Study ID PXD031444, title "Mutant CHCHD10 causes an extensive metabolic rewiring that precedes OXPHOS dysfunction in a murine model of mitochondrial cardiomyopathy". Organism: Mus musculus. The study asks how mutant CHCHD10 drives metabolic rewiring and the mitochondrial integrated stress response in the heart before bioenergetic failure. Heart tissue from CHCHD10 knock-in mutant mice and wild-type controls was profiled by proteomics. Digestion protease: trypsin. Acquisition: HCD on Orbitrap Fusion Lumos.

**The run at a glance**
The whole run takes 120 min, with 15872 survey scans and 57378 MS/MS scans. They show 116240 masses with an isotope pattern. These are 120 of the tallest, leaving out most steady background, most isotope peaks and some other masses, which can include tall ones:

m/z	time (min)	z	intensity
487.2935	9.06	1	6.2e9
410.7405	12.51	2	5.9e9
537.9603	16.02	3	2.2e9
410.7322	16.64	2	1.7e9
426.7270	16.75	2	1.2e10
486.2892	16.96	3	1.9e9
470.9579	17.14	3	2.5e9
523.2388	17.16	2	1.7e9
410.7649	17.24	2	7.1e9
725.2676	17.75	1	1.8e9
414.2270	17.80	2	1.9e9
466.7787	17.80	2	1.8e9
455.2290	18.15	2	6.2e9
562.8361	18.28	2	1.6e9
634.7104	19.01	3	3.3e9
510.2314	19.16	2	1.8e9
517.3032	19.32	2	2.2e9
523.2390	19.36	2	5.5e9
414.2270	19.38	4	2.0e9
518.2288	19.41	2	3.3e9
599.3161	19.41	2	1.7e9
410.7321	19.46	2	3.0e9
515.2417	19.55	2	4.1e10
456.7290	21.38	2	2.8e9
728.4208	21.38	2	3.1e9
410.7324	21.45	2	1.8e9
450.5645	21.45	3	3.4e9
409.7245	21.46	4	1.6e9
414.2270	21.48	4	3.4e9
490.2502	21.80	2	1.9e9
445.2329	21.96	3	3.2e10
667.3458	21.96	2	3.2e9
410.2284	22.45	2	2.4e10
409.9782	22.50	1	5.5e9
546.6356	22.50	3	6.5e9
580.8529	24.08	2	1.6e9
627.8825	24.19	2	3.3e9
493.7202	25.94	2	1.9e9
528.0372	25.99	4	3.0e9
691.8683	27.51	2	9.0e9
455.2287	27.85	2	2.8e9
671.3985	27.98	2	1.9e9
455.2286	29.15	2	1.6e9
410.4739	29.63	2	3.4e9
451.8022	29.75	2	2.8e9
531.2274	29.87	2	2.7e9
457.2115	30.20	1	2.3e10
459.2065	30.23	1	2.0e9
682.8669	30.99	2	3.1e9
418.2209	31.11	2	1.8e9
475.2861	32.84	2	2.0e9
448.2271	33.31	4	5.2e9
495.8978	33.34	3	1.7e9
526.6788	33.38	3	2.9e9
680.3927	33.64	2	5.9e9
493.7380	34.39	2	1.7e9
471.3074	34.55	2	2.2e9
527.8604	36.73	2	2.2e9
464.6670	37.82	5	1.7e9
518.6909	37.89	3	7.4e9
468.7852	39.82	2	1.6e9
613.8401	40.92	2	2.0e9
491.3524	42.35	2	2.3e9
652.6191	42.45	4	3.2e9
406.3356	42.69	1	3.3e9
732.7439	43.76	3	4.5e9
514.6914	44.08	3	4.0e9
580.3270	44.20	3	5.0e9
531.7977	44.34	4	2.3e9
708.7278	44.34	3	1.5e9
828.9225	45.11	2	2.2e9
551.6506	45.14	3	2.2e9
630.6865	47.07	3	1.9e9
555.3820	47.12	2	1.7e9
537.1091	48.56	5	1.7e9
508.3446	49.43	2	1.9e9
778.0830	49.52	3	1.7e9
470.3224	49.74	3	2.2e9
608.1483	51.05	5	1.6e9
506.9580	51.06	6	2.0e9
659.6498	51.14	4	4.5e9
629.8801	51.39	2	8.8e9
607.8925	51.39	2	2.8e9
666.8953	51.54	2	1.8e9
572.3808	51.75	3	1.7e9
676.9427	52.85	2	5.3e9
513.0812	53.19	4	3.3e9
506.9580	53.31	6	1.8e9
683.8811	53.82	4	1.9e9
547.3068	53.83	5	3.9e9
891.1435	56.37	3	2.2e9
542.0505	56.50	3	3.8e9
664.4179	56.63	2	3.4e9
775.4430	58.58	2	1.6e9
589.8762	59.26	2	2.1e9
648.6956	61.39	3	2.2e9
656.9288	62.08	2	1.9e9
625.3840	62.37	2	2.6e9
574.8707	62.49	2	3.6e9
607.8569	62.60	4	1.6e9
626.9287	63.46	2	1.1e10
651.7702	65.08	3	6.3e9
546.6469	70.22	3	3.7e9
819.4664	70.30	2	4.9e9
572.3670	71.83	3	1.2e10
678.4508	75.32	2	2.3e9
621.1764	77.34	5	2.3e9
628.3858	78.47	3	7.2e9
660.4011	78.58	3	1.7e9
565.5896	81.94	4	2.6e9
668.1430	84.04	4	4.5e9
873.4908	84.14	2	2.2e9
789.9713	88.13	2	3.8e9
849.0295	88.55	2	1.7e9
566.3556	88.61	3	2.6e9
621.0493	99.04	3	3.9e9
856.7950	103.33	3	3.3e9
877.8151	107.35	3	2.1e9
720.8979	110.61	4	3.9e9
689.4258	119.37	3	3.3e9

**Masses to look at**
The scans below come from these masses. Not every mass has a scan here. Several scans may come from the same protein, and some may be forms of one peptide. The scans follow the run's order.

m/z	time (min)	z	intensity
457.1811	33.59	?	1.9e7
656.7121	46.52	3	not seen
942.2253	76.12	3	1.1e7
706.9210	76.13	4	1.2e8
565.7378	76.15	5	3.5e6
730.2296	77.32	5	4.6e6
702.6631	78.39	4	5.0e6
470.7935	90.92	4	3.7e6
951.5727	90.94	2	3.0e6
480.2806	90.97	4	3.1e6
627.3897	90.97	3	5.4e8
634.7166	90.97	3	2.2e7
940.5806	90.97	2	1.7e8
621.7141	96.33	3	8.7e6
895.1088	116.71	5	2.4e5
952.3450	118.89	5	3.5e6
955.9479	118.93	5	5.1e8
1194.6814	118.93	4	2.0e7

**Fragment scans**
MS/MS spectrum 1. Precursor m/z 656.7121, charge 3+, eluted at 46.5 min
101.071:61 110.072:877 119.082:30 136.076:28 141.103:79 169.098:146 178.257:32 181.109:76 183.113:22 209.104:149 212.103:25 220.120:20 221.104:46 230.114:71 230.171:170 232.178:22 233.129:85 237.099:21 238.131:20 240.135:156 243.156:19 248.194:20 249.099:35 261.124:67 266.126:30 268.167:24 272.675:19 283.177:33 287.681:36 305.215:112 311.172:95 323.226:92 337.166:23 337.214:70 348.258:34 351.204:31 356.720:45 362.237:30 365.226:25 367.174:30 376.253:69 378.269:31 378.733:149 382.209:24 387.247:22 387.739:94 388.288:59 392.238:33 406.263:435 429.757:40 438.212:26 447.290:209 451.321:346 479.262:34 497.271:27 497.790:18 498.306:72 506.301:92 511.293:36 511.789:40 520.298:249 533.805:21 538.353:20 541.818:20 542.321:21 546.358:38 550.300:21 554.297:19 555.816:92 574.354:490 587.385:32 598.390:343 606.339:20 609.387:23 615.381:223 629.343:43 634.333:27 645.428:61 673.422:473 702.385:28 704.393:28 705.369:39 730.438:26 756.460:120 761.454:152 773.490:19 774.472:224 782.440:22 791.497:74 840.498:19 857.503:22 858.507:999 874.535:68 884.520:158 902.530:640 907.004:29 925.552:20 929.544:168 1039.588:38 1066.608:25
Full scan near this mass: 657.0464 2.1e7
Interpretation: [TMTpro]-TPAVTQHAPYFK[TMTpro]
ID confidence: 99%
Protein: Thioredoxin-dependent peroxide reductase, mitochondrial (Prdx3, P20108)
Peak identities: 451.321 (y(1)); 598.390 (y(2)); 761.454 (y(3)); 858.507 (y(4)); 429.757 (y(4)(2+)); 929.544 (y(5)); 1066.608 (y(6)); 533.805 (y(6)(2+)); 406.263 (b(1)); 574.354 (b(3)); 673.422 (b(4)); 774.472 (b(5)); 902.530 (b(6)); 1039.588 (b(7)); 520.298 (b(7)(2+)); 555.816 (b(8)(2+)); 840.498 (y(4)-18); 756.460 (b(5)-18); 884.520 (b(6)-18); 511.293 (b(7)-18(2+)); 511.789 (b(7)-17(2+)); 378.269 (a(1)); 546.358 (a(3)); 645.428 (a(4)); 874.535 (a(6)); 141.103 (internal PA-28); 169.098 (internal PA); 181.109 (internal HA-28); 209.104 (internal HA); 212.103 (internal TQ-18); 230.114 (internal TQ); 233.129 (internal PY-28); 238.131 (internal QH-28); 261.124 (internal PY); 266.126 (internal QH); 268.167 (internal PAV); 337.166 (internal QHA); 367.174 (internal TQH); 438.212 (internal TQHA); 497.271 (internal PAVTQ); 634.333 (internal PAVTQH); 101.071 (imm Q); 110.072 (imm H); 136.076 (imm Y); 305.215 (intact tag)

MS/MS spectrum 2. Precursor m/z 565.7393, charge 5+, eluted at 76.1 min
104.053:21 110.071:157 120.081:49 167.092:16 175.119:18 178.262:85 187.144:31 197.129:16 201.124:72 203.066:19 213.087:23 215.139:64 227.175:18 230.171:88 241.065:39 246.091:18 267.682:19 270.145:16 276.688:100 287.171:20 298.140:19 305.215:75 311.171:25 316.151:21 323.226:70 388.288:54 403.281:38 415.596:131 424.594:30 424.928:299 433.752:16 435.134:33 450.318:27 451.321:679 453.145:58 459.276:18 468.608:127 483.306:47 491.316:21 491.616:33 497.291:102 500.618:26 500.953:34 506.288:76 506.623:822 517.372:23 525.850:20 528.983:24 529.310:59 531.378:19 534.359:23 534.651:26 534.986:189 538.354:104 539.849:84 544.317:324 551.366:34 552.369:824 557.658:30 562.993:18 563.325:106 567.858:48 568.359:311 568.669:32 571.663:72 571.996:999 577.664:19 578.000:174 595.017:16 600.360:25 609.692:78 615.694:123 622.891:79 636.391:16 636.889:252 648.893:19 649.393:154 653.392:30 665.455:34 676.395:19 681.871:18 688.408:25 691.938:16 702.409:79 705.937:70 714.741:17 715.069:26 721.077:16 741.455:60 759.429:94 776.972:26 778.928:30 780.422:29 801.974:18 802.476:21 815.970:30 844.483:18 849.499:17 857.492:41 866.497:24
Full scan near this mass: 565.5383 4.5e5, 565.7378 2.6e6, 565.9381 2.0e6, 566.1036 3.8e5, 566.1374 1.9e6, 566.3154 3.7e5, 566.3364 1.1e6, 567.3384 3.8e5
Interpretation: [TMTpro]-K[TMTpro]NGGLGHMNITLLSDITK[TMTpro]
ID confidence: 99%
Protein: Thioredoxin-dependent peroxide reductase, mitochondrial (Prdx3, P20108)
Peak identities: 451.321 (y(1)); 552.369 (y(2)); 276.688 (y(2)(2+)); 665.455 (y(3)); 483.306 (b(4)(2+)); 539.849 (b(5)(2+)); 568.359 (b(6)(2+)); 636.889 (b(7)(2+)); 424.928 (b(7)(3+)); 702.409 (b(8)(2+)); 468.608 (b(8)(3+)); 759.429 (b(9)(2+)); 506.623 (b(9)(3+)); 815.970 (b(10)(2+)); 544.317 (b(10)(3+)); 866.497 (b(11)(2+)); 578.000 (b(11)(3+)); 615.694 (b(12)(3+)); 653.392 (b(13)(3+)); 534.359 (y(2)-18); 267.682 (y(2)-18(2+)); 849.499 (y(5)-18); 857.492 (b(11)-18(2+)); 187.144 (internal IT-28); 197.129 (internal IT-18); 201.124 (internal LS); 203.066 (internal SD); 215.139 (internal IT); 227.175 (internal LL); 246.091 (internal MN); 298.140 (internal LSD-18); 316.151 (internal LSD); 104.053 (imm M); 110.071 (imm H); 305.215 (intact tag)

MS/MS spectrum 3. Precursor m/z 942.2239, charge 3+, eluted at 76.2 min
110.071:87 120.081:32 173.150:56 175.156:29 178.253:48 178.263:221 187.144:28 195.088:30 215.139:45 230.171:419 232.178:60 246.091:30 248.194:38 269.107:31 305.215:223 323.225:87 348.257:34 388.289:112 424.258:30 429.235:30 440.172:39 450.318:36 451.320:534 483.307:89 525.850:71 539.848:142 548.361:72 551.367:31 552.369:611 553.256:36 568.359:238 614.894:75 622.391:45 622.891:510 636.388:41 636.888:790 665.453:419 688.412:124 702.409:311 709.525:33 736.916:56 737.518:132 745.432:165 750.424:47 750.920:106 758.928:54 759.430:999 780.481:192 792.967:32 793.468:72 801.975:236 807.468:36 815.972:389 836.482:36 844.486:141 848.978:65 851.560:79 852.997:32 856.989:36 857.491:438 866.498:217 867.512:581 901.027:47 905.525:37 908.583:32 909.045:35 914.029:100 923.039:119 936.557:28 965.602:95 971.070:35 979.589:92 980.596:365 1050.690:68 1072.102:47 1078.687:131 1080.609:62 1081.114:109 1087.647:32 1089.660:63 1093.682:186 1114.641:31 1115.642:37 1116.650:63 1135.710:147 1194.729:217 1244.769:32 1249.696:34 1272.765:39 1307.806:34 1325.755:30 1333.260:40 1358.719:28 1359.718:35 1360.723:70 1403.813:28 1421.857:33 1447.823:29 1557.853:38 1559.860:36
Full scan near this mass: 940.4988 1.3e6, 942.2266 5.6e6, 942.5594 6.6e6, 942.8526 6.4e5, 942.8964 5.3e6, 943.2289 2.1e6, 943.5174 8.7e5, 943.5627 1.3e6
Same neutral mass as scan 2, at another charge and at about the same time. The peaks in common include that scan's b(7)(2+), b(8)(2+), b(9)(2+), b(10)(2+), b(11)(2+), y(1), y(2) and y(3).
Interpretation: [TMTpro]-K[TMTpro]NGGLGHMNITLLSDITK[TMTpro]
ID confidence: 99%
Protein: Thioredoxin-dependent peroxide reductase, mitochondrial (Prdx3, P20108)
Peak identities: 451.320 (y(1)); 552.369 (y(2)); 665.453 (y(3)); 780.481 (y(4)); 867.512 (y(5)); 980.596 (y(6)); 1093.682 (y(7)); 1194.729 (y(8)); 1307.806 (y(9)); 1421.857 (y(10)); 737.518 (b(1)); 851.560 (b(2)); 908.583 (b(3)); 965.602 (b(4)); 483.307 (b(4)(2+)); 1078.687 (b(5)); 539.848 (b(5)(2+)); 1135.710 (b(6)); 568.359 (b(6)(2+)); 1272.765 (b(7)); 636.888 (b(7)(2+)); 1403.813 (b(8)); 702.409 (b(8)(2+)); 759.430 (b(9)(2+)); 815.972 (b(10)(2+)); 866.498 (b(11)(2+)); 923.039 (b(12)(2+)); 979.589 (b(13)(2+)); 1080.609 (b(15)(2+)); 836.482 (y(12)-18(2+)); 750.424 (b(9)-18(2+)); 750.920 (b(9)-17(2+)); 857.491 (b(11)-18(2+)); 914.029 (b(12)-18(2+)); 971.070 (b(13)-17(2+)); 1072.102 (b(15)-17(2+)); 709.525 (a(1)); 1050.690 (a(5)); 1244.769 (a(7)); 936.557 (p-17(3+)); 187.144 (internal IT-28); 195.088 (internal GH); 215.139 (internal IT); 246.091 (internal MN); 269.107 (internal HM); 429.235 (internal LLSD); 440.172 (internal GHMN); 110.071 (imm H); 305.215 (intact tag); 1081.114 (b(15)(2+) iso1)

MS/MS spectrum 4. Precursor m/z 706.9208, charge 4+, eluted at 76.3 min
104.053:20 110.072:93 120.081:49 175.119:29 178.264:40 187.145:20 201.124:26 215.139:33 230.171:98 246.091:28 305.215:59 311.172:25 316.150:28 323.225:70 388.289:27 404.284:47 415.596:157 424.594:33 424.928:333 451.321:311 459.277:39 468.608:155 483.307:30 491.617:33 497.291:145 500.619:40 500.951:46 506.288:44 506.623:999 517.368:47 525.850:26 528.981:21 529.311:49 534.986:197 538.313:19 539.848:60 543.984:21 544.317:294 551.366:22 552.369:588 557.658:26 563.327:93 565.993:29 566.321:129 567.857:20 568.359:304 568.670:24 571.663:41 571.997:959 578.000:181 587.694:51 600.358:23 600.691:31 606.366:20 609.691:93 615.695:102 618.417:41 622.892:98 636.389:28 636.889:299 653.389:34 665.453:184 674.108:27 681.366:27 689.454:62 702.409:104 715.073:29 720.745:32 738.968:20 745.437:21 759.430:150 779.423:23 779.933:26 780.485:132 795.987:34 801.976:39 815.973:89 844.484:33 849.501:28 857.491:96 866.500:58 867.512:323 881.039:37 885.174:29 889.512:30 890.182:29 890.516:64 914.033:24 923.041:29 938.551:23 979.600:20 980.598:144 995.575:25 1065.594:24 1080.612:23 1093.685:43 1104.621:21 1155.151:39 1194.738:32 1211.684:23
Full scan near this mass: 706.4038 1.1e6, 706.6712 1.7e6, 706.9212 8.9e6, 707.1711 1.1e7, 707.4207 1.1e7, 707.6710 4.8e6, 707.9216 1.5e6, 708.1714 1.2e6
Same neutral mass as scan 3, in a different charge state and at about the same time. The peaks in common include scan 3's y(1), y(2), y(3), y(4), y(5), y(6), y(7) and y(8).
Interpretation: [TMTpro]-K[TMTpro]NGGLGHMNITLLSDITK[TMTpro]
ID confidence: 99%
Protein: Thioredoxin-dependent peroxide reductase, mitochondrial (Prdx3, P20108)
Peak identities: 451.321 (y(1)); 552.369 (y(2)); 665.453 (y(3)); 780.485 (y(4)); 867.512 (y(5)); 980.598 (y(6)); 1093.685 (y(7)); 1194.738 (y(8)); 483.307 (b(4)(2+)); 539.848 (b(5)(2+)); 568.359 (b(6)(2+)); 636.889 (b(7)(2+)); 424.928 (b(7)(3+)); 702.409 (b(8)(2+)); 468.608 (b(8)(3+)); 759.430 (b(9)(2+)); 506.623 (b(9)(3+)); 815.973 (b(10)(2+)); 544.317 (b(10)(3+)); 866.500 (b(11)(2+)); 578.000 (b(11)(3+)); 923.041 (b(12)(2+)); 615.695 (b(12)(3+)); 653.389 (b(13)(3+)); 1080.612 (b(15)(2+)); 720.745 (b(15)(3+)); 849.501 (y(5)-18); 857.491 (b(11)-18(2+)); 914.033 (b(12)-18(2+)); 187.145 (internal IT-28); 201.124 (internal LS); 215.139 (internal IT); 246.091 (internal MN); 316.150 (internal LSD); 104.053 (imm M); 110.072 (imm H); 305.215 (intact tag)

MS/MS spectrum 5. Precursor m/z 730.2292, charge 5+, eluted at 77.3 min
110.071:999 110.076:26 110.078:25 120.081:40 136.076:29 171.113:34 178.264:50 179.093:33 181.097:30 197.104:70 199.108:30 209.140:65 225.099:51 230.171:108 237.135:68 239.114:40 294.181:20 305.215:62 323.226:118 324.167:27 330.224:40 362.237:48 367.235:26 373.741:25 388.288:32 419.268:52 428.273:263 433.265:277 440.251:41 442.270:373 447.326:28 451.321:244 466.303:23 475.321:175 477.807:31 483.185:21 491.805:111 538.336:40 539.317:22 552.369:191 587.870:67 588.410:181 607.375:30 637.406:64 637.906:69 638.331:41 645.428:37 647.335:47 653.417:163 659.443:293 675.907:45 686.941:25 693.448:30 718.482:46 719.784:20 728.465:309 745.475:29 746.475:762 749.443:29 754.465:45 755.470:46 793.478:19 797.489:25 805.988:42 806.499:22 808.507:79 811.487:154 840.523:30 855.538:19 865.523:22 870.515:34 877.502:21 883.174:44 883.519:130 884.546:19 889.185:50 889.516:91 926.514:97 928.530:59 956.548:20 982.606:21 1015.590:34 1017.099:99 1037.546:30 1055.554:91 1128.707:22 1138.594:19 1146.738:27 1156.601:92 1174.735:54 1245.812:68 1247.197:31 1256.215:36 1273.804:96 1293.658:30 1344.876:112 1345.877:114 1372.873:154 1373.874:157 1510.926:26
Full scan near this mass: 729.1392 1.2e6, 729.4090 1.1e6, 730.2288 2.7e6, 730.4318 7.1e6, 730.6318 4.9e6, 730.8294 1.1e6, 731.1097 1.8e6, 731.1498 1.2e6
Interpretation: [TMTpro]-GILASHVPTLQVLRPGLVVVHTEDGTTTK[TMTpro]
ID confidence: 99%
Protein: ATP synthase F(1) complex subunit delta, mitochondrial (Atp5f1d, Q9D3D9)
Peak identities: 451.321 (y(1)); 552.369 (y(2)); 653.417 (y(3)); 754.465 (y(4)); 811.487 (y(5)); 926.514 (y(6)); 1055.554 (y(7)); 1156.601 (y(8)); 1293.658 (y(9)); 647.335 (y(9)(2+)); 889.185 (y(22)(3+)); 362.237 (b(1)); 475.321 (b(2)); 588.410 (b(3)); 659.443 (b(4)); 746.475 (b(5)); 442.270 (b(6)(2+)); 982.606 (b(7)); 491.805 (b(7)(2+)); 793.478 (y(5)-18); 1037.546 (y(7)-18); 1138.594 (y(8)-18); 638.331 (y(9)-18(2+)); 728.465 (b(5)-18); 865.523 (b(6)-18); 433.265 (b(6)-18(2+)); 447.326 (a(2)); 718.482 (a(5)); 171.113 (internal GL); 181.097 (internal PT-18); 197.104 (internal SH-28); 199.108 (internal PT); 209.140 (internal HV-28); 225.099 (internal SH); 237.135 (internal HV); 239.114 (internal HT); 324.167 (internal SHV); 367.235 (internal PGLV); 440.251 (internal PTLQ); 466.303 (internal PGLVV); 483.185 (internal HTED); 539.317 (internal PTLQV); 110.071 (imm H); 305.215 (intact tag); 889.516 (y(22)(3+) iso1)

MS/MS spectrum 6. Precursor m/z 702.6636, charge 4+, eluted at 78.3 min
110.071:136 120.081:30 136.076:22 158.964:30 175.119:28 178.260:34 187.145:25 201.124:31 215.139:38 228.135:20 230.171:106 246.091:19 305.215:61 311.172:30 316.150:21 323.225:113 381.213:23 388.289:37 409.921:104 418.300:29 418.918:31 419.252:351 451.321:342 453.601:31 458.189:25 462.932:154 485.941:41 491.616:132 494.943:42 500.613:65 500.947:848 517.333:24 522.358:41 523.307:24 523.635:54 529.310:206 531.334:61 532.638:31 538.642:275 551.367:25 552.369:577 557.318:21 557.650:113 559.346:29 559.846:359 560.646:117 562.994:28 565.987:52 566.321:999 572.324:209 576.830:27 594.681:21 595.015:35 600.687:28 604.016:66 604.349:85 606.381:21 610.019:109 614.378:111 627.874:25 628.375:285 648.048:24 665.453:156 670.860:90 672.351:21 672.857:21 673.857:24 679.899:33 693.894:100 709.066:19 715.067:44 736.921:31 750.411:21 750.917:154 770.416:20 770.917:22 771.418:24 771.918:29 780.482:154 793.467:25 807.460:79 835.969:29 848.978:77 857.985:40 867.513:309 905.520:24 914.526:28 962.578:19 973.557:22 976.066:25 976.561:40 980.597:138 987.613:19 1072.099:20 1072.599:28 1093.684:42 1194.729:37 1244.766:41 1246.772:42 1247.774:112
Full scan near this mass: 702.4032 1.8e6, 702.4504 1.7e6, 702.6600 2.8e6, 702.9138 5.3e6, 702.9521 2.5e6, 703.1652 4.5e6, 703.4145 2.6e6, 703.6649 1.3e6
Relative to scan 3, this peptide measures about 17.02 Da lighter. Recurring here: that scan's y(1), y(2), y(3), y(4), y(5), y(6), y(7) and y(8). Shifted by that mass, divided by the ion's charge: scan 3's b(5)(2+) to 531.334, b(6)(2+) to 559.846, b(7)(2+) to 628.375, b(8)(2+) to 693.894, b(9)(2+) to 750.917.
Interpretation: [TMTpro]-K[TMTpro]N[Ammonia-loss]GGLGHMNITLLSDITK[TMTpro]
ID confidence: 70%
Protein: Thioredoxin-dependent peroxide reductase, mitochondrial (Prdx3, P20108), if the peptide is right
Peak identities: 451.321 (y(1)); 552.369 (y(2)); 665.453 (y(3)); 780.482 (y(4)); 867.513 (y(5)); 980.597 (y(6)); 1093.684 (y(7)); 1194.729 (y(8)); 531.334 (b(5)(2+)); 559.846 (b(6)(2+)); 628.375 (b(7)(2+)); 419.252 (b(7)(3+)); 693.894 (b(8)(2+)); 462.932 (b(8)(3+)); 750.917 (b(9)(2+)); 500.947 (b(9)(3+)); 807.460 (b(10)(2+)); 538.642 (b(10)(3+)); 857.985 (b(11)(2+)); 572.324 (b(11)(3+)); 914.526 (b(12)(2+)); 610.019 (b(12)(3+)); 1072.099 (b(15)(2+)); 715.067 (b(15)(3+)); 962.578 (y(6)-18); 848.978 (b(11)-18(2+)); 905.520 (b(12)-18(2+)); 187.145 (internal IT-28); 201.124 (internal LS); 215.139 (internal IT); 228.135 (internal NI); 246.091 (internal MN); 316.150 (internal LSD); 110.071 (imm H); 305.215 (intact tag); 1072.599 (b(15)(2+) iso1)

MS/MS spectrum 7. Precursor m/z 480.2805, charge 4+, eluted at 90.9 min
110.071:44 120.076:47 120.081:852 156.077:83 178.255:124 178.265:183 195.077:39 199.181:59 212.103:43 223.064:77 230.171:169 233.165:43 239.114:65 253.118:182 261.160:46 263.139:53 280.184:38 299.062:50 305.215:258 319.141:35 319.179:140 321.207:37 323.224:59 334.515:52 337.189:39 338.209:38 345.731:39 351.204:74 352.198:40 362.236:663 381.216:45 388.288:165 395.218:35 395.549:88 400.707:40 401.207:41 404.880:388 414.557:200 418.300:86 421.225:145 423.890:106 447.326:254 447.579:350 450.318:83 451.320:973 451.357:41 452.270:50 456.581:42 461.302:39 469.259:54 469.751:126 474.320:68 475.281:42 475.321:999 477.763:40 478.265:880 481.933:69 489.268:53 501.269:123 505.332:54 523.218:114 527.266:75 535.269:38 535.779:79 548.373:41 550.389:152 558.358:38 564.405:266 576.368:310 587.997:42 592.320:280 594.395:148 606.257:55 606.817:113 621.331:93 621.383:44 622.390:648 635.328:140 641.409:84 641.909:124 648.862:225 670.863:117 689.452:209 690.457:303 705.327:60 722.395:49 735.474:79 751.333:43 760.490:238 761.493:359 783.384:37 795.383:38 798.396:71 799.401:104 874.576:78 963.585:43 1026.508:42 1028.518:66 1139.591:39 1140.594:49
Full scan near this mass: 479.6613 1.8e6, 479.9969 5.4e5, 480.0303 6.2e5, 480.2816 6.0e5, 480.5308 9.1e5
Interpretation: unknown

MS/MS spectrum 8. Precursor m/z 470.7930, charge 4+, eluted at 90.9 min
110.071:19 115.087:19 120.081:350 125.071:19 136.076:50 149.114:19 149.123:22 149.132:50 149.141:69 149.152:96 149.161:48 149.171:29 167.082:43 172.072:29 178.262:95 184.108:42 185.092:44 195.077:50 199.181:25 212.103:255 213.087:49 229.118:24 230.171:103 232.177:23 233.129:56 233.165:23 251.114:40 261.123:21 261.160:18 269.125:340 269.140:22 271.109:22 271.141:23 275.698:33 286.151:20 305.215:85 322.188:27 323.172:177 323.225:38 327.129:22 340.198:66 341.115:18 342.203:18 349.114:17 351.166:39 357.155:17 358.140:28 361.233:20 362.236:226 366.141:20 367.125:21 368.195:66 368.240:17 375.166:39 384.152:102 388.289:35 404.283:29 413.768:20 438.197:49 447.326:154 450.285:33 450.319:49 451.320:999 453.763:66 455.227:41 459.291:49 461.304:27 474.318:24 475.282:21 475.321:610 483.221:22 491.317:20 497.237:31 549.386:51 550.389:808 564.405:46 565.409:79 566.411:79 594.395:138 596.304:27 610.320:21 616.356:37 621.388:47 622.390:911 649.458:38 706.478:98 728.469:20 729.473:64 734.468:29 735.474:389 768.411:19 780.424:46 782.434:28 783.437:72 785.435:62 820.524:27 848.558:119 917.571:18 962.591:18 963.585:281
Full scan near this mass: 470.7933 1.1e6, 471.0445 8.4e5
Interpretation: [TMTpro]-GLFIIDPNGVVK[TMTpro]
ID confidence: 99%
Protein: Thioredoxin-dependent peroxide reductase, mitochondrial (Prdx3, P20108)
Peak identities: 451.320 (y(1)); 550.389 (y(2)); 275.698 (y(2)(2+)); 649.458 (y(3)); 706.478 (y(4)); 820.524 (y(5)); 917.571 (y(6)); 459.291 (y(6)(2+)); 362.236 (b(1)); 475.321 (b(2)); 622.390 (b(3)); 735.474 (b(4)); 848.558 (b(5)); 963.585 (b(6)); 447.326 (a(2)); 594.395 (a(3)); 172.072 (internal NG); 184.108 (internal PN-28); 185.092 (internal DP-28); 212.103 (internal PN); 213.087 (internal DP); 229.118 (internal ID); 233.165 (internal LF-28); 261.160 (internal LF); 269.125 (internal PNG); 271.141 (internal NGV); 327.129 (internal DPN); 342.203 (internal IID); 368.195 (internal PNGV); 384.152 (internal DPNG); 120.081 (imm F); 305.215 (intact tag)

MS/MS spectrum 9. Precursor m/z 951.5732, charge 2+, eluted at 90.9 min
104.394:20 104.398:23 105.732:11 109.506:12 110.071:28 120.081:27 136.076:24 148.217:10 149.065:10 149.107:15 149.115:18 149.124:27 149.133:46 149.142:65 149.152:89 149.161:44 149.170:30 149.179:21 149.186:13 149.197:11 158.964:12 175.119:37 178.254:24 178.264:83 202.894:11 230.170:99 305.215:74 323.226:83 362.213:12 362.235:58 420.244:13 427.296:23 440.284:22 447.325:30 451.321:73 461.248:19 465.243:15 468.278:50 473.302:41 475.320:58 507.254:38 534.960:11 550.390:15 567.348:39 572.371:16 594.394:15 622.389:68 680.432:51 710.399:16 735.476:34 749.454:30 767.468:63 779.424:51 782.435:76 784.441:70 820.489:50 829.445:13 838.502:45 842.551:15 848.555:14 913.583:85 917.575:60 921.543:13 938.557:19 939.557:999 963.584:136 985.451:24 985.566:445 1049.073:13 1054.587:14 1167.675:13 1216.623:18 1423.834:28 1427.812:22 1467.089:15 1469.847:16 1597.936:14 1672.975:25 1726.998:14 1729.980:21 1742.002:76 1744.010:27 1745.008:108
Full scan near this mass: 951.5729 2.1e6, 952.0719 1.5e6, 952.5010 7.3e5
Relative to scan 8, this peptide measures about 21.99 Da heavier. Recurring here: that scan's b(1), b(2), b(3), b(4), b(5), y(1), y(2) and y(6). Shifted by that mass: that scan's b(6) to 985.566.
Interpretation: [TMTpro]-GLFIIDPNGVVK[TMTpro] + a sodium ion in place of a proton (+21.982 Da) (site open)
ID confidence: 90%
Protein: Thioredoxin-dependent peroxide reductase, mitochondrial (Prdx3, P20108)
Peak identities: 451.321 (y(1)); 550.390 (y(2)); 917.575 (y(6)); 1054.587 (y(7)); 1167.675 (y(8)); 1427.812 (y(10)); 362.235 (b(1)); 475.320 (b(2)); 622.389 (b(3)); 735.476 (b(4)); 848.555 (b(5)); 985.566 (b(6)); 447.325 (a(2)); 594.394 (a(3)); 120.081 (imm F); 305.215 (intact tag)

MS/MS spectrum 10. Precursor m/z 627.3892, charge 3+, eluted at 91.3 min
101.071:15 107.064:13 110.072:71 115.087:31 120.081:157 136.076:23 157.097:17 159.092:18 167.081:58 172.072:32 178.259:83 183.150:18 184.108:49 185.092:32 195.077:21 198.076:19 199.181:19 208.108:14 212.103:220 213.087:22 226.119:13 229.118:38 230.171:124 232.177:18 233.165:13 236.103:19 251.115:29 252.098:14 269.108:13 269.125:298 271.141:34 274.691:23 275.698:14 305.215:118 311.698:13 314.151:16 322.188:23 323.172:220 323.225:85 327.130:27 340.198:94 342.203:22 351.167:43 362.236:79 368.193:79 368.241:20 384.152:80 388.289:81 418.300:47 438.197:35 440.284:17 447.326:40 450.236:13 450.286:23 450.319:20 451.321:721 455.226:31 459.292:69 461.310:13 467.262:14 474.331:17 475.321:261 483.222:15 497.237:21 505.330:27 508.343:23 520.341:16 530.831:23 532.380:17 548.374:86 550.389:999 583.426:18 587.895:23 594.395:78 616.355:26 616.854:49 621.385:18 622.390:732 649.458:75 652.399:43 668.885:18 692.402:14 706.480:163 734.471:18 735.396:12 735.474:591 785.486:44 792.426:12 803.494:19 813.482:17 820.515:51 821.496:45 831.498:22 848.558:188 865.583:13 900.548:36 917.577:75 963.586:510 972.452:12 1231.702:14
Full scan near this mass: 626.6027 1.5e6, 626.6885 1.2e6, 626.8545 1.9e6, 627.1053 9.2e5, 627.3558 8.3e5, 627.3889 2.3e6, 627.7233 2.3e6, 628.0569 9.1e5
Same neutral mass as scan 8, in a different charge state and at about the same time. Recurring here: scan 8's y(1), y(2), y(2)(2+), y(3), y(4), y(5), y(6) and y(6)(2+).
Interpretation: [TMTpro]-GLFIIDPNGVVK[TMTpro]
ID confidence: 99%
Protein: Thioredoxin-dependent peroxide reductase, mitochondrial (Prdx3, P20108)
Peak identities: 451.321 (y(1)); 550.389 (y(2)); 275.698 (y(2)(2+)); 649.458 (y(3)); 706.480 (y(4)); 820.515 (y(5)); 917.577 (y(6)); 459.292 (y(6)(2+)); 362.236 (b(1)); 475.321 (b(2)); 622.390 (b(3)); 735.474 (b(4)); 848.558 (b(5)); 963.586 (b(6)); 1231.702 (b(9)); 532.380 (y(2)-18); 803.494 (y(5)-17); 900.548 (y(6)-17); 447.326 (a(2)); 594.395 (a(3)); 621.385 (p-18(3+)); 157.097 (internal GV); 172.072 (internal NG); 184.108 (internal PN-28); 185.092 (internal DP-28); 212.103 (internal PN); 213.087 (internal DP); 229.118 (internal ID); 269.125 (internal PNG); 271.141 (internal NGV); 327.130 (internal DPN); 342.203 (internal IID); 368.193 (internal PNGV); 384.152 (internal DPNG); 467.262 (internal PNGVV); 120.081 (imm F); 305.215 (intact tag)

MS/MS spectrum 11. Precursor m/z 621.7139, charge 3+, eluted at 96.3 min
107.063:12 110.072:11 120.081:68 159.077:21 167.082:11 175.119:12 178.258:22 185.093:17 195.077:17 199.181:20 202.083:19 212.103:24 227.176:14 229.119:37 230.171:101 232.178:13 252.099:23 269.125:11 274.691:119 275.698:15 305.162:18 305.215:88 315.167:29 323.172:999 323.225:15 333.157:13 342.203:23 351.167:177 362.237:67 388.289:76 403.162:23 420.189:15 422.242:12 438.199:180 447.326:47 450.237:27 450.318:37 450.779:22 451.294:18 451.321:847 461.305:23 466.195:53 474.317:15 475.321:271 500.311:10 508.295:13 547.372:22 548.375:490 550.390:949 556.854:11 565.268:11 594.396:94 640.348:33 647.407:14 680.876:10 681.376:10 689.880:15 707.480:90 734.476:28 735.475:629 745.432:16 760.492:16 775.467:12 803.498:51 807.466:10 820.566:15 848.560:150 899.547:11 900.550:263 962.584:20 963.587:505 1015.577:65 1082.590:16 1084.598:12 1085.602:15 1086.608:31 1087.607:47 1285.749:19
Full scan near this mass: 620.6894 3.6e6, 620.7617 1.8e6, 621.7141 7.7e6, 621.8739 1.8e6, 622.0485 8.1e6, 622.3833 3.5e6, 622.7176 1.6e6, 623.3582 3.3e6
Relative to scan 8, the neutral mass is about 17.02 Da lighter. The peaks in common include scan 8's b(1), b(2), b(4), b(5), b(6), y(1), y(2) and y(2)(2+). Shifted by that mass, divided by the ion's charge: scan 8's y(5) to 803.498, y(6) to 900.550, y(6)(2+) to 450.779.
Interpretation: [TMTpro]-GLFIIDPN[Ammonia-loss]GVVK[TMTpro]
ID confidence: 70%
Protein: Thioredoxin-dependent peroxide reductase, mitochondrial (Prdx3, P20108), if the peptide is right
Peak identities: 451.321 (y(1)); 550.390 (y(2)); 275.698 (y(2)(2+)); 803.498 (y(5)); 900.550 (y(6)); 450.779 (y(6)(2+)); 1015.577 (y(7)); 508.295 (y(7)(2+)); 362.237 (b(1)); 475.321 (b(2)); 735.475 (b(4)); 848.560 (b(5)); 963.587 (b(6)); 447.326 (a(2)); 594.396 (a(3)); 707.480 (a(4)); 820.566 (a(5)); 167.082 (internal PN[Ammonia-loss]-28); 195.077 (internal PN[Ammonia-loss]); 199.181 (internal II-28); 227.176 (internal II); 229.119 (internal ID); 252.099 (internal PN[Ammonia-loss]G); 342.203 (internal IID); 351.167 (internal PN[Ammonia-loss]GV); 450.237 (internal PN[Ammonia-loss]GVV); 120.081 (imm F); 305.215 (intact tag)

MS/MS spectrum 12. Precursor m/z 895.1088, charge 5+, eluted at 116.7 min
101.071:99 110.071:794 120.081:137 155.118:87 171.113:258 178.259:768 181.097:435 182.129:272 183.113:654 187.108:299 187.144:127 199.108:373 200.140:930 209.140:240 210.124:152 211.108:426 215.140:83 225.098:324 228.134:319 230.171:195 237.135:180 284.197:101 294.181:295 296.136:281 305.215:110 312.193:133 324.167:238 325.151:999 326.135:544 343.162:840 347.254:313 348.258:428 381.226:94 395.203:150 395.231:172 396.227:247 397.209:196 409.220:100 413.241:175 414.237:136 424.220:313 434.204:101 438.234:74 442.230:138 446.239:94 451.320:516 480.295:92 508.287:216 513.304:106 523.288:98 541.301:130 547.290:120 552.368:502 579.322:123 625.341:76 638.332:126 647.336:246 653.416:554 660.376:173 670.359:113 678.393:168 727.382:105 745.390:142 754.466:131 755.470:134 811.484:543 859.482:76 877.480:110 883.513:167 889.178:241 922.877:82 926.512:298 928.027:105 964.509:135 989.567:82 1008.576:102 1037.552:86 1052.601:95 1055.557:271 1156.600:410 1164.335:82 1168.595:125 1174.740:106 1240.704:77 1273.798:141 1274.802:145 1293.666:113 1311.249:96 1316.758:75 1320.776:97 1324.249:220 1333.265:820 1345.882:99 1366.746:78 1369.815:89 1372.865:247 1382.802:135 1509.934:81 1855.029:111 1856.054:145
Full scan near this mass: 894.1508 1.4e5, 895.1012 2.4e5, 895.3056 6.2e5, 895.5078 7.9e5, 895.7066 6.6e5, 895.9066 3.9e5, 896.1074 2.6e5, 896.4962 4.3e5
Compared with scan 5, the neutral mass is about 824.40 Da heavier. Recurring here: scan 5's y(4), y(5), y(6), y(7), y(8), y(9), y(9)(2+) and y(22)(3+).
Interpretation: QVDVPTLTGAFGILASHVPTLQVLRPGLVVVHTEDGTTTK[TMTpro]
ID confidence: 90%
Protein: ATP synthase F(1) complex subunit delta, mitochondrial (Atp5f1d, Q9D3D9)
Peak identities: 451.320 (y(1)); 552.368 (y(2)); 653.416 (y(3)); 754.466 (y(4)); 811.484 (y(5)); 926.512 (y(6)); 1055.557 (y(7)); 1156.600 (y(8)); 1293.666 (y(9)); 647.336 (y(9)(2+)); 1333.265 (y(22)(2+)); 889.178 (y(22)(3+)); 1382.802 (y(23)(2+)); 228.134 (b(2)); 343.162 (b(3)); 442.230 (b(4)); 1037.552 (y(7)-18); 638.332 (y(9)-18(2+)); 1324.249 (y(22)-18(2+)); 210.124 (b(2)-18); 211.108 (b(2)-17); 325.151 (b(3)-18); 326.135 (b(3)-17); 424.220 (b(4)-18); 964.509 (b(10)-18); 1168.595 (b(12)-18); 101.071 (a(1)); 200.140 (a(2)); 414.237 (a(4)); 171.113 (internal GI); 181.097 (internal PT-18); 187.144 (internal TL-28); 199.108 (internal PT); 209.140 (internal HV-28); 215.140 (internal TL); 225.098 (internal SH); 237.135 (internal HV); 284.197 (internal GIL); 294.181 (internal PTL-18); 296.136 (internal ASH); 312.193 (internal PTL); 324.167 (internal SHV); 395.203 (internal ASHV); 409.220 (internal LASH); 413.241 (internal PTLT); 541.301 (internal PTLTGA); 110.071 (imm H); 120.081 (imm F); 305.215 (intact tag)

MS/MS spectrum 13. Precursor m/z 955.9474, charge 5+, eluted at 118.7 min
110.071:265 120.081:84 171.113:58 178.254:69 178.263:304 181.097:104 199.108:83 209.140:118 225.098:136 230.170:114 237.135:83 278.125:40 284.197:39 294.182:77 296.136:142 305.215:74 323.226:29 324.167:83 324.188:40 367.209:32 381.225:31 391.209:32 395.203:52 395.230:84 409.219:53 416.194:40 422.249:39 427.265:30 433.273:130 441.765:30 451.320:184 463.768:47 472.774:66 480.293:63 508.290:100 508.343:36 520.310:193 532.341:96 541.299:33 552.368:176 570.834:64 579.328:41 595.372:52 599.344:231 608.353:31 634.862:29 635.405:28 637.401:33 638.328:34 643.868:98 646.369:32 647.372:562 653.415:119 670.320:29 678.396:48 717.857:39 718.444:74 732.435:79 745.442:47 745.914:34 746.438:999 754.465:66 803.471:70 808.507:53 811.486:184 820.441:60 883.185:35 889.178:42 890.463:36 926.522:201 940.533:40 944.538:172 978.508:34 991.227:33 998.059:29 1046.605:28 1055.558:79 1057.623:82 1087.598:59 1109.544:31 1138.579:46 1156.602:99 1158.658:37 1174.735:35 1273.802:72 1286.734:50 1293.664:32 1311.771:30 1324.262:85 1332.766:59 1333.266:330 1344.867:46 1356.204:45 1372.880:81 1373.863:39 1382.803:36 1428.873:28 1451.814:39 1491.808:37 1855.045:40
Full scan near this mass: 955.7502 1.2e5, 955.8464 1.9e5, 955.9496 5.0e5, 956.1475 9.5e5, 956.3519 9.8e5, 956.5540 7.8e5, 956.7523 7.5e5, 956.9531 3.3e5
Compared with scan 12, the neutral mass is about 304.19 Da heavier. Shared peaks include scan 12's y(5), y(6), y(7), y(8), y(9), y(22)(2+), y(22)(3+) and y(23)(2+). Shifted by that mass: that scan's b(2) to 532.341, b(4) to 746.438.
Interpretation: [TMTpro]-QVDVPTLTGAFGILASHVPTLQVLRPGLVVVHTEDGTTTK[TMTpro]
ID confidence: 99%
Protein: ATP synthase F(1) complex subunit delta, mitochondrial (Atp5f1d, Q9D3D9)
Peak identities: 451.320 (y(1)); 552.368 (y(2)); 653.415 (y(3)); 754.465 (y(4)); 811.486 (y(5)); 926.522 (y(6)); 1055.558 (y(7)); 1156.602 (y(8)); 1293.664 (y(9)); 1491.808 (y(11)); 1333.266 (y(22)(2+)); 889.178 (y(22)(3+)); 1382.803 (y(23)(2+)); 433.273 (b(1)); 532.341 (b(2)); 647.372 (b(3)); 746.438 (b(4)); 944.538 (b(6)); 1057.623 (b(7)); 1158.658 (b(8)); 1286.734 (b(10)); 635.405 (y(3)-18); 638.328 (y(9)-18(2+)); 1324.262 (y(22)-18(2+)); 998.059 (b(17)-17(2+)); 718.444 (a(4)); 171.113 (internal GI); 181.097 (internal PT-18); 199.108 (internal PT); 209.140 (internal HV-28); 225.098 (internal SH); 237.135 (internal HV); 278.125 (internal ASH-18); 284.197 (internal GIL); 296.136 (internal ASH); 324.167 (internal SHV); 395.203 (internal ASHV); 409.219 (internal LASH); 541.299 (internal PTLTGA); 110.071 (imm H); 120.081 (imm F); 305.215 (intact tag)

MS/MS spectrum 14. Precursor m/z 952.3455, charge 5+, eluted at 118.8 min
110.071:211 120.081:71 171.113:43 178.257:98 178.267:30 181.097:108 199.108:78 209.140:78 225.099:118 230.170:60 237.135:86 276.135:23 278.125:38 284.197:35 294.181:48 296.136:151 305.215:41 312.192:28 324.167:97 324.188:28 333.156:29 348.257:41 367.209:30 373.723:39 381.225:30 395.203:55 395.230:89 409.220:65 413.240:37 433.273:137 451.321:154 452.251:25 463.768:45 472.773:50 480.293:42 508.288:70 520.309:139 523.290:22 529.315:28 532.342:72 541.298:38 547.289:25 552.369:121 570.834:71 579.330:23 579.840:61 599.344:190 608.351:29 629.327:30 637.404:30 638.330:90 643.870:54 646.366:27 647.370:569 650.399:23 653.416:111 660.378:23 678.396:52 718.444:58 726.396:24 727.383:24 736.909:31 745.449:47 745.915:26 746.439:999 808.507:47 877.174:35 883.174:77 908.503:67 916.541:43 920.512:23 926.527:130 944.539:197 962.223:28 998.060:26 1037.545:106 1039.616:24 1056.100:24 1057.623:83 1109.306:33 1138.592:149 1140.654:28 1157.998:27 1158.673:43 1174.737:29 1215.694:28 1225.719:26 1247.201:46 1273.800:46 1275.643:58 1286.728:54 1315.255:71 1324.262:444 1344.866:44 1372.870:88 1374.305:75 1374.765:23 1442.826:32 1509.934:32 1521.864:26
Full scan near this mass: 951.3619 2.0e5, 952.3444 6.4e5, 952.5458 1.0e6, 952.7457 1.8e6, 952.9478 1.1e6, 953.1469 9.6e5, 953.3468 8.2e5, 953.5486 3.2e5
Interpretation: [TMTpro]-QVDVPTLTGAFGILASHVPTLQVLRPGLVVVHTEDGT[Dehydrated]TTK[TMTpro]
ID confidence: 25%
Runners-up: [TMTpro]-QVDVPTLTGAFGILASHVPTLQVLRPGLVVVHTED[Dehydrated]GTTTK[TMTpro] [15%]
Protein: ATP synthase F(1) complex subunit delta, mitochondrial (Atp5f1d, Q9D3D9), if the peptide is right
Peak identities for the first candidate: 451.321 (y(1)); 552.369 (y(2)); 653.416 (y(3)); 908.503 (y(6)); 1037.545 (y(7)); 1138.592 (y(8)); 1275.643 (y(9)); 638.330 (y(9)(2+)); 920.512 (y(15)(2+)); 1324.262 (y(22)(2+)); 883.174 (y(22)(3+)); 1157.998 (y(30)(3+)); 433.273 (b(1)); 532.342 (b(2)); 647.370 (b(3)); 746.439 (b(4)); 944.539 (b(6)); 1057.623 (b(7)); 1158.673 (b(8)); 1215.694 (b(9)); 1286.728 (b(10)); 1056.100 (b(18)(2+)); 718.444 (y(4)-18); 629.327 (y(9)-18(2+)); 1315.255 (y(22)-18(2+)); 926.527 (b(6)-18); 1039.616 (b(7)-18); 1140.654 (b(8)-18); 916.541 (a(6)); 171.113 (internal GI); 181.097 (internal PT-18); 199.108 (internal PT); 209.140 (internal HV-28); 225.099 (internal SH); 237.135 (internal HV); 276.135 (internal GAF); 278.125 (internal ASH-18); 284.197 (internal GIL); 294.181 (internal PTL-18); 296.136 (internal ASH); 312.192 (internal PTL); 324.167 (internal SHV); 333.156 (internal GAFG); 395.203 (internal ASHV); 409.220 (internal LASH); 413.240 (internal PTLT); 541.298 (internal PTLTGA); 110.071 (imm H); 120.081 (imm F); 305.215 (intact tag)

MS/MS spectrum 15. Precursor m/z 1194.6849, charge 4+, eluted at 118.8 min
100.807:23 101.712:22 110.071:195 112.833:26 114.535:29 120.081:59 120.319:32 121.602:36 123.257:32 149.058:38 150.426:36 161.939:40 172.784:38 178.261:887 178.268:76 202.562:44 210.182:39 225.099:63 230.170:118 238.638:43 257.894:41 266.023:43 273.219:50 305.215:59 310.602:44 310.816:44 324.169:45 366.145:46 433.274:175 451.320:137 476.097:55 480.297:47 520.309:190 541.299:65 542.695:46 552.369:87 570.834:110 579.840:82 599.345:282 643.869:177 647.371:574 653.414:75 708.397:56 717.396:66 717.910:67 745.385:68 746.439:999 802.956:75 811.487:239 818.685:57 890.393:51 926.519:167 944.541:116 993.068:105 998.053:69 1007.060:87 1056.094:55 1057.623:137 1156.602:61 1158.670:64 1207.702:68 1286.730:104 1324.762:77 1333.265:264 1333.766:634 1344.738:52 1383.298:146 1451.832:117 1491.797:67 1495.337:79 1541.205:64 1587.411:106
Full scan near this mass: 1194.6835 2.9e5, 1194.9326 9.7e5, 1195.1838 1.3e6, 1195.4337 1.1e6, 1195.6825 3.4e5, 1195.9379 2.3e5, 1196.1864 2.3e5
The same neutral mass as scan 13, in a different charge state and at about the same time. Recurring here: scan 13's y(1), y(2), y(3), y(5), y(6), y(8), y(11) and y(22)(2+).
Interpretation: [TMTpro]-QVDVPTLTGAFGILASHVPTLQVLRPGLVVVHTEDGTTTK[TMTpro]
ID confidence: 90%
Protein: ATP synthase F(1) complex subunit delta, mitochondrial (Atp5f1d, Q9D3D9)
Peak identities: 451.320 (y(1)); 552.369 (y(2)); 653.414 (y(3)); 811.487 (y(5)); 926.519 (y(6)); 1156.602 (y(8)); 1491.797 (y(11)); 1333.265 (y(22)(2+)); 433.274 (b(1)); 647.371 (b(3)); 746.439 (b(4)); 944.541 (b(6)); 1057.623 (b(7)); 1158.670 (b(8)); 1286.730 (b(10)); 1056.094 (b(18)(2+)); 1324.762 (y(22)-17(2+)); 998.053 (b(17)-17(2+)); 225.099 (internal SH); 324.169 (internal SHV); 541.299 (internal PTLTGA); 110.071 (imm H); 120.081 (imm F); 305.215 (intact tag); 1333.766 (y(22)(2+) iso1)

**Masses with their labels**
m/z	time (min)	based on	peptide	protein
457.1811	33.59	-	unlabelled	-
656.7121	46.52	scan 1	[TMTpro]-TPAVTQHAPYFK[TMTpro]	Prdx3
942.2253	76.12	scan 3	[TMTpro]-K[TMTpro]NGGLGHMNITLLSDITK[TMTpro]	Prdx3
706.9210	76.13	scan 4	[TMTpro]-K[TMTpro]NGGLGHMNITLLSDITK[TMTpro]	Prdx3
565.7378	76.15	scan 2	[TMTpro]-K[TMTpro]NGGLGHMNITLLSDITK[TMTpro]	Prdx3
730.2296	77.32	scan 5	[TMTpro]-GILASHVPTLQVLRPGLVVVHTEDGTTTK[TMTpro]	Atp5f1d
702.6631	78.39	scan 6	[TMTpro]-K[TMTpro]N[Ammonia-loss]GGLGHMNITLLSDITK[TMTpro] (uncertain)	Prdx3, if the peptide is right
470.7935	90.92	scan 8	[TMTpro]-GLFIIDPNGVVK[TMTpro]	Prdx3
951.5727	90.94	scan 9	[TMTpro]-GLFIIDPNGVVK[TMTpro] + a sodium ion in place of a proton (+21.982 Da) (site open)	Prdx3
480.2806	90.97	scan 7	unlabelled	-
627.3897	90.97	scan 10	[TMTpro]-GLFIIDPNGVVK[TMTpro]	Prdx3
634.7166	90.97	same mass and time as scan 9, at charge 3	[TMTpro]-GLFIIDPNGVVK[TMTpro] and a sodium ion in place of a proton (+21.982 Da), position not fixed by the fragments	Prdx3
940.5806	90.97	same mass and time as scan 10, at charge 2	[TMTpro]-GLFIIDPNGVVK[TMTpro]	Prdx3
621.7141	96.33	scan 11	[TMTpro]-GLFIIDPN[Ammonia-loss]GVVK[TMTpro] (uncertain)	Prdx3, if the peptide is right
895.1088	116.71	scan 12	QVDVPTLTGAFGILASHVPTLQVLRPGLVVVHTEDGTTTK[TMTpro]	Atp5f1d
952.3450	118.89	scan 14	[TMTpro]-QVDVPTLTGAFGILASHVPTLQVLRPGLVVVHTEDGT[Dehydrated]TTK[TMTpro] (only a guess)	Atp5f1d, if the peptide is right
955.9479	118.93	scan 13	[TMTpro]-QVDVPTLTGAFGILASHVPTLQVLRPGLVVVHTEDGTTTK[TMTpro]	Atp5f1d
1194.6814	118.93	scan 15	[TMTpro]-QVDVPTLTGAFGILASHVPTLQVLRPGLVVVHTEDGTTTK[TMTpro]	Atp5f1d

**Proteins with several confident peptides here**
- Scans 1, 2, 3, 4, 8, 9 and 10: 3 peptides of Thioredoxin-dependent peroxide reductase, mitochondrial (Prdx3, P20108). These scans cover residues 63-74, 150-167 and 186-197 of its 257 residues. Scans 6 and 11 may belong here too.
- Scans 5, 12, 13 and 15: 2 peptides of ATP synthase F(1) complex subunit delta, mitochondrial (Atp5f1d, Q9D3D9). These scans cover residues 57-96 of its 168 residues. Scan 14 may belong here too.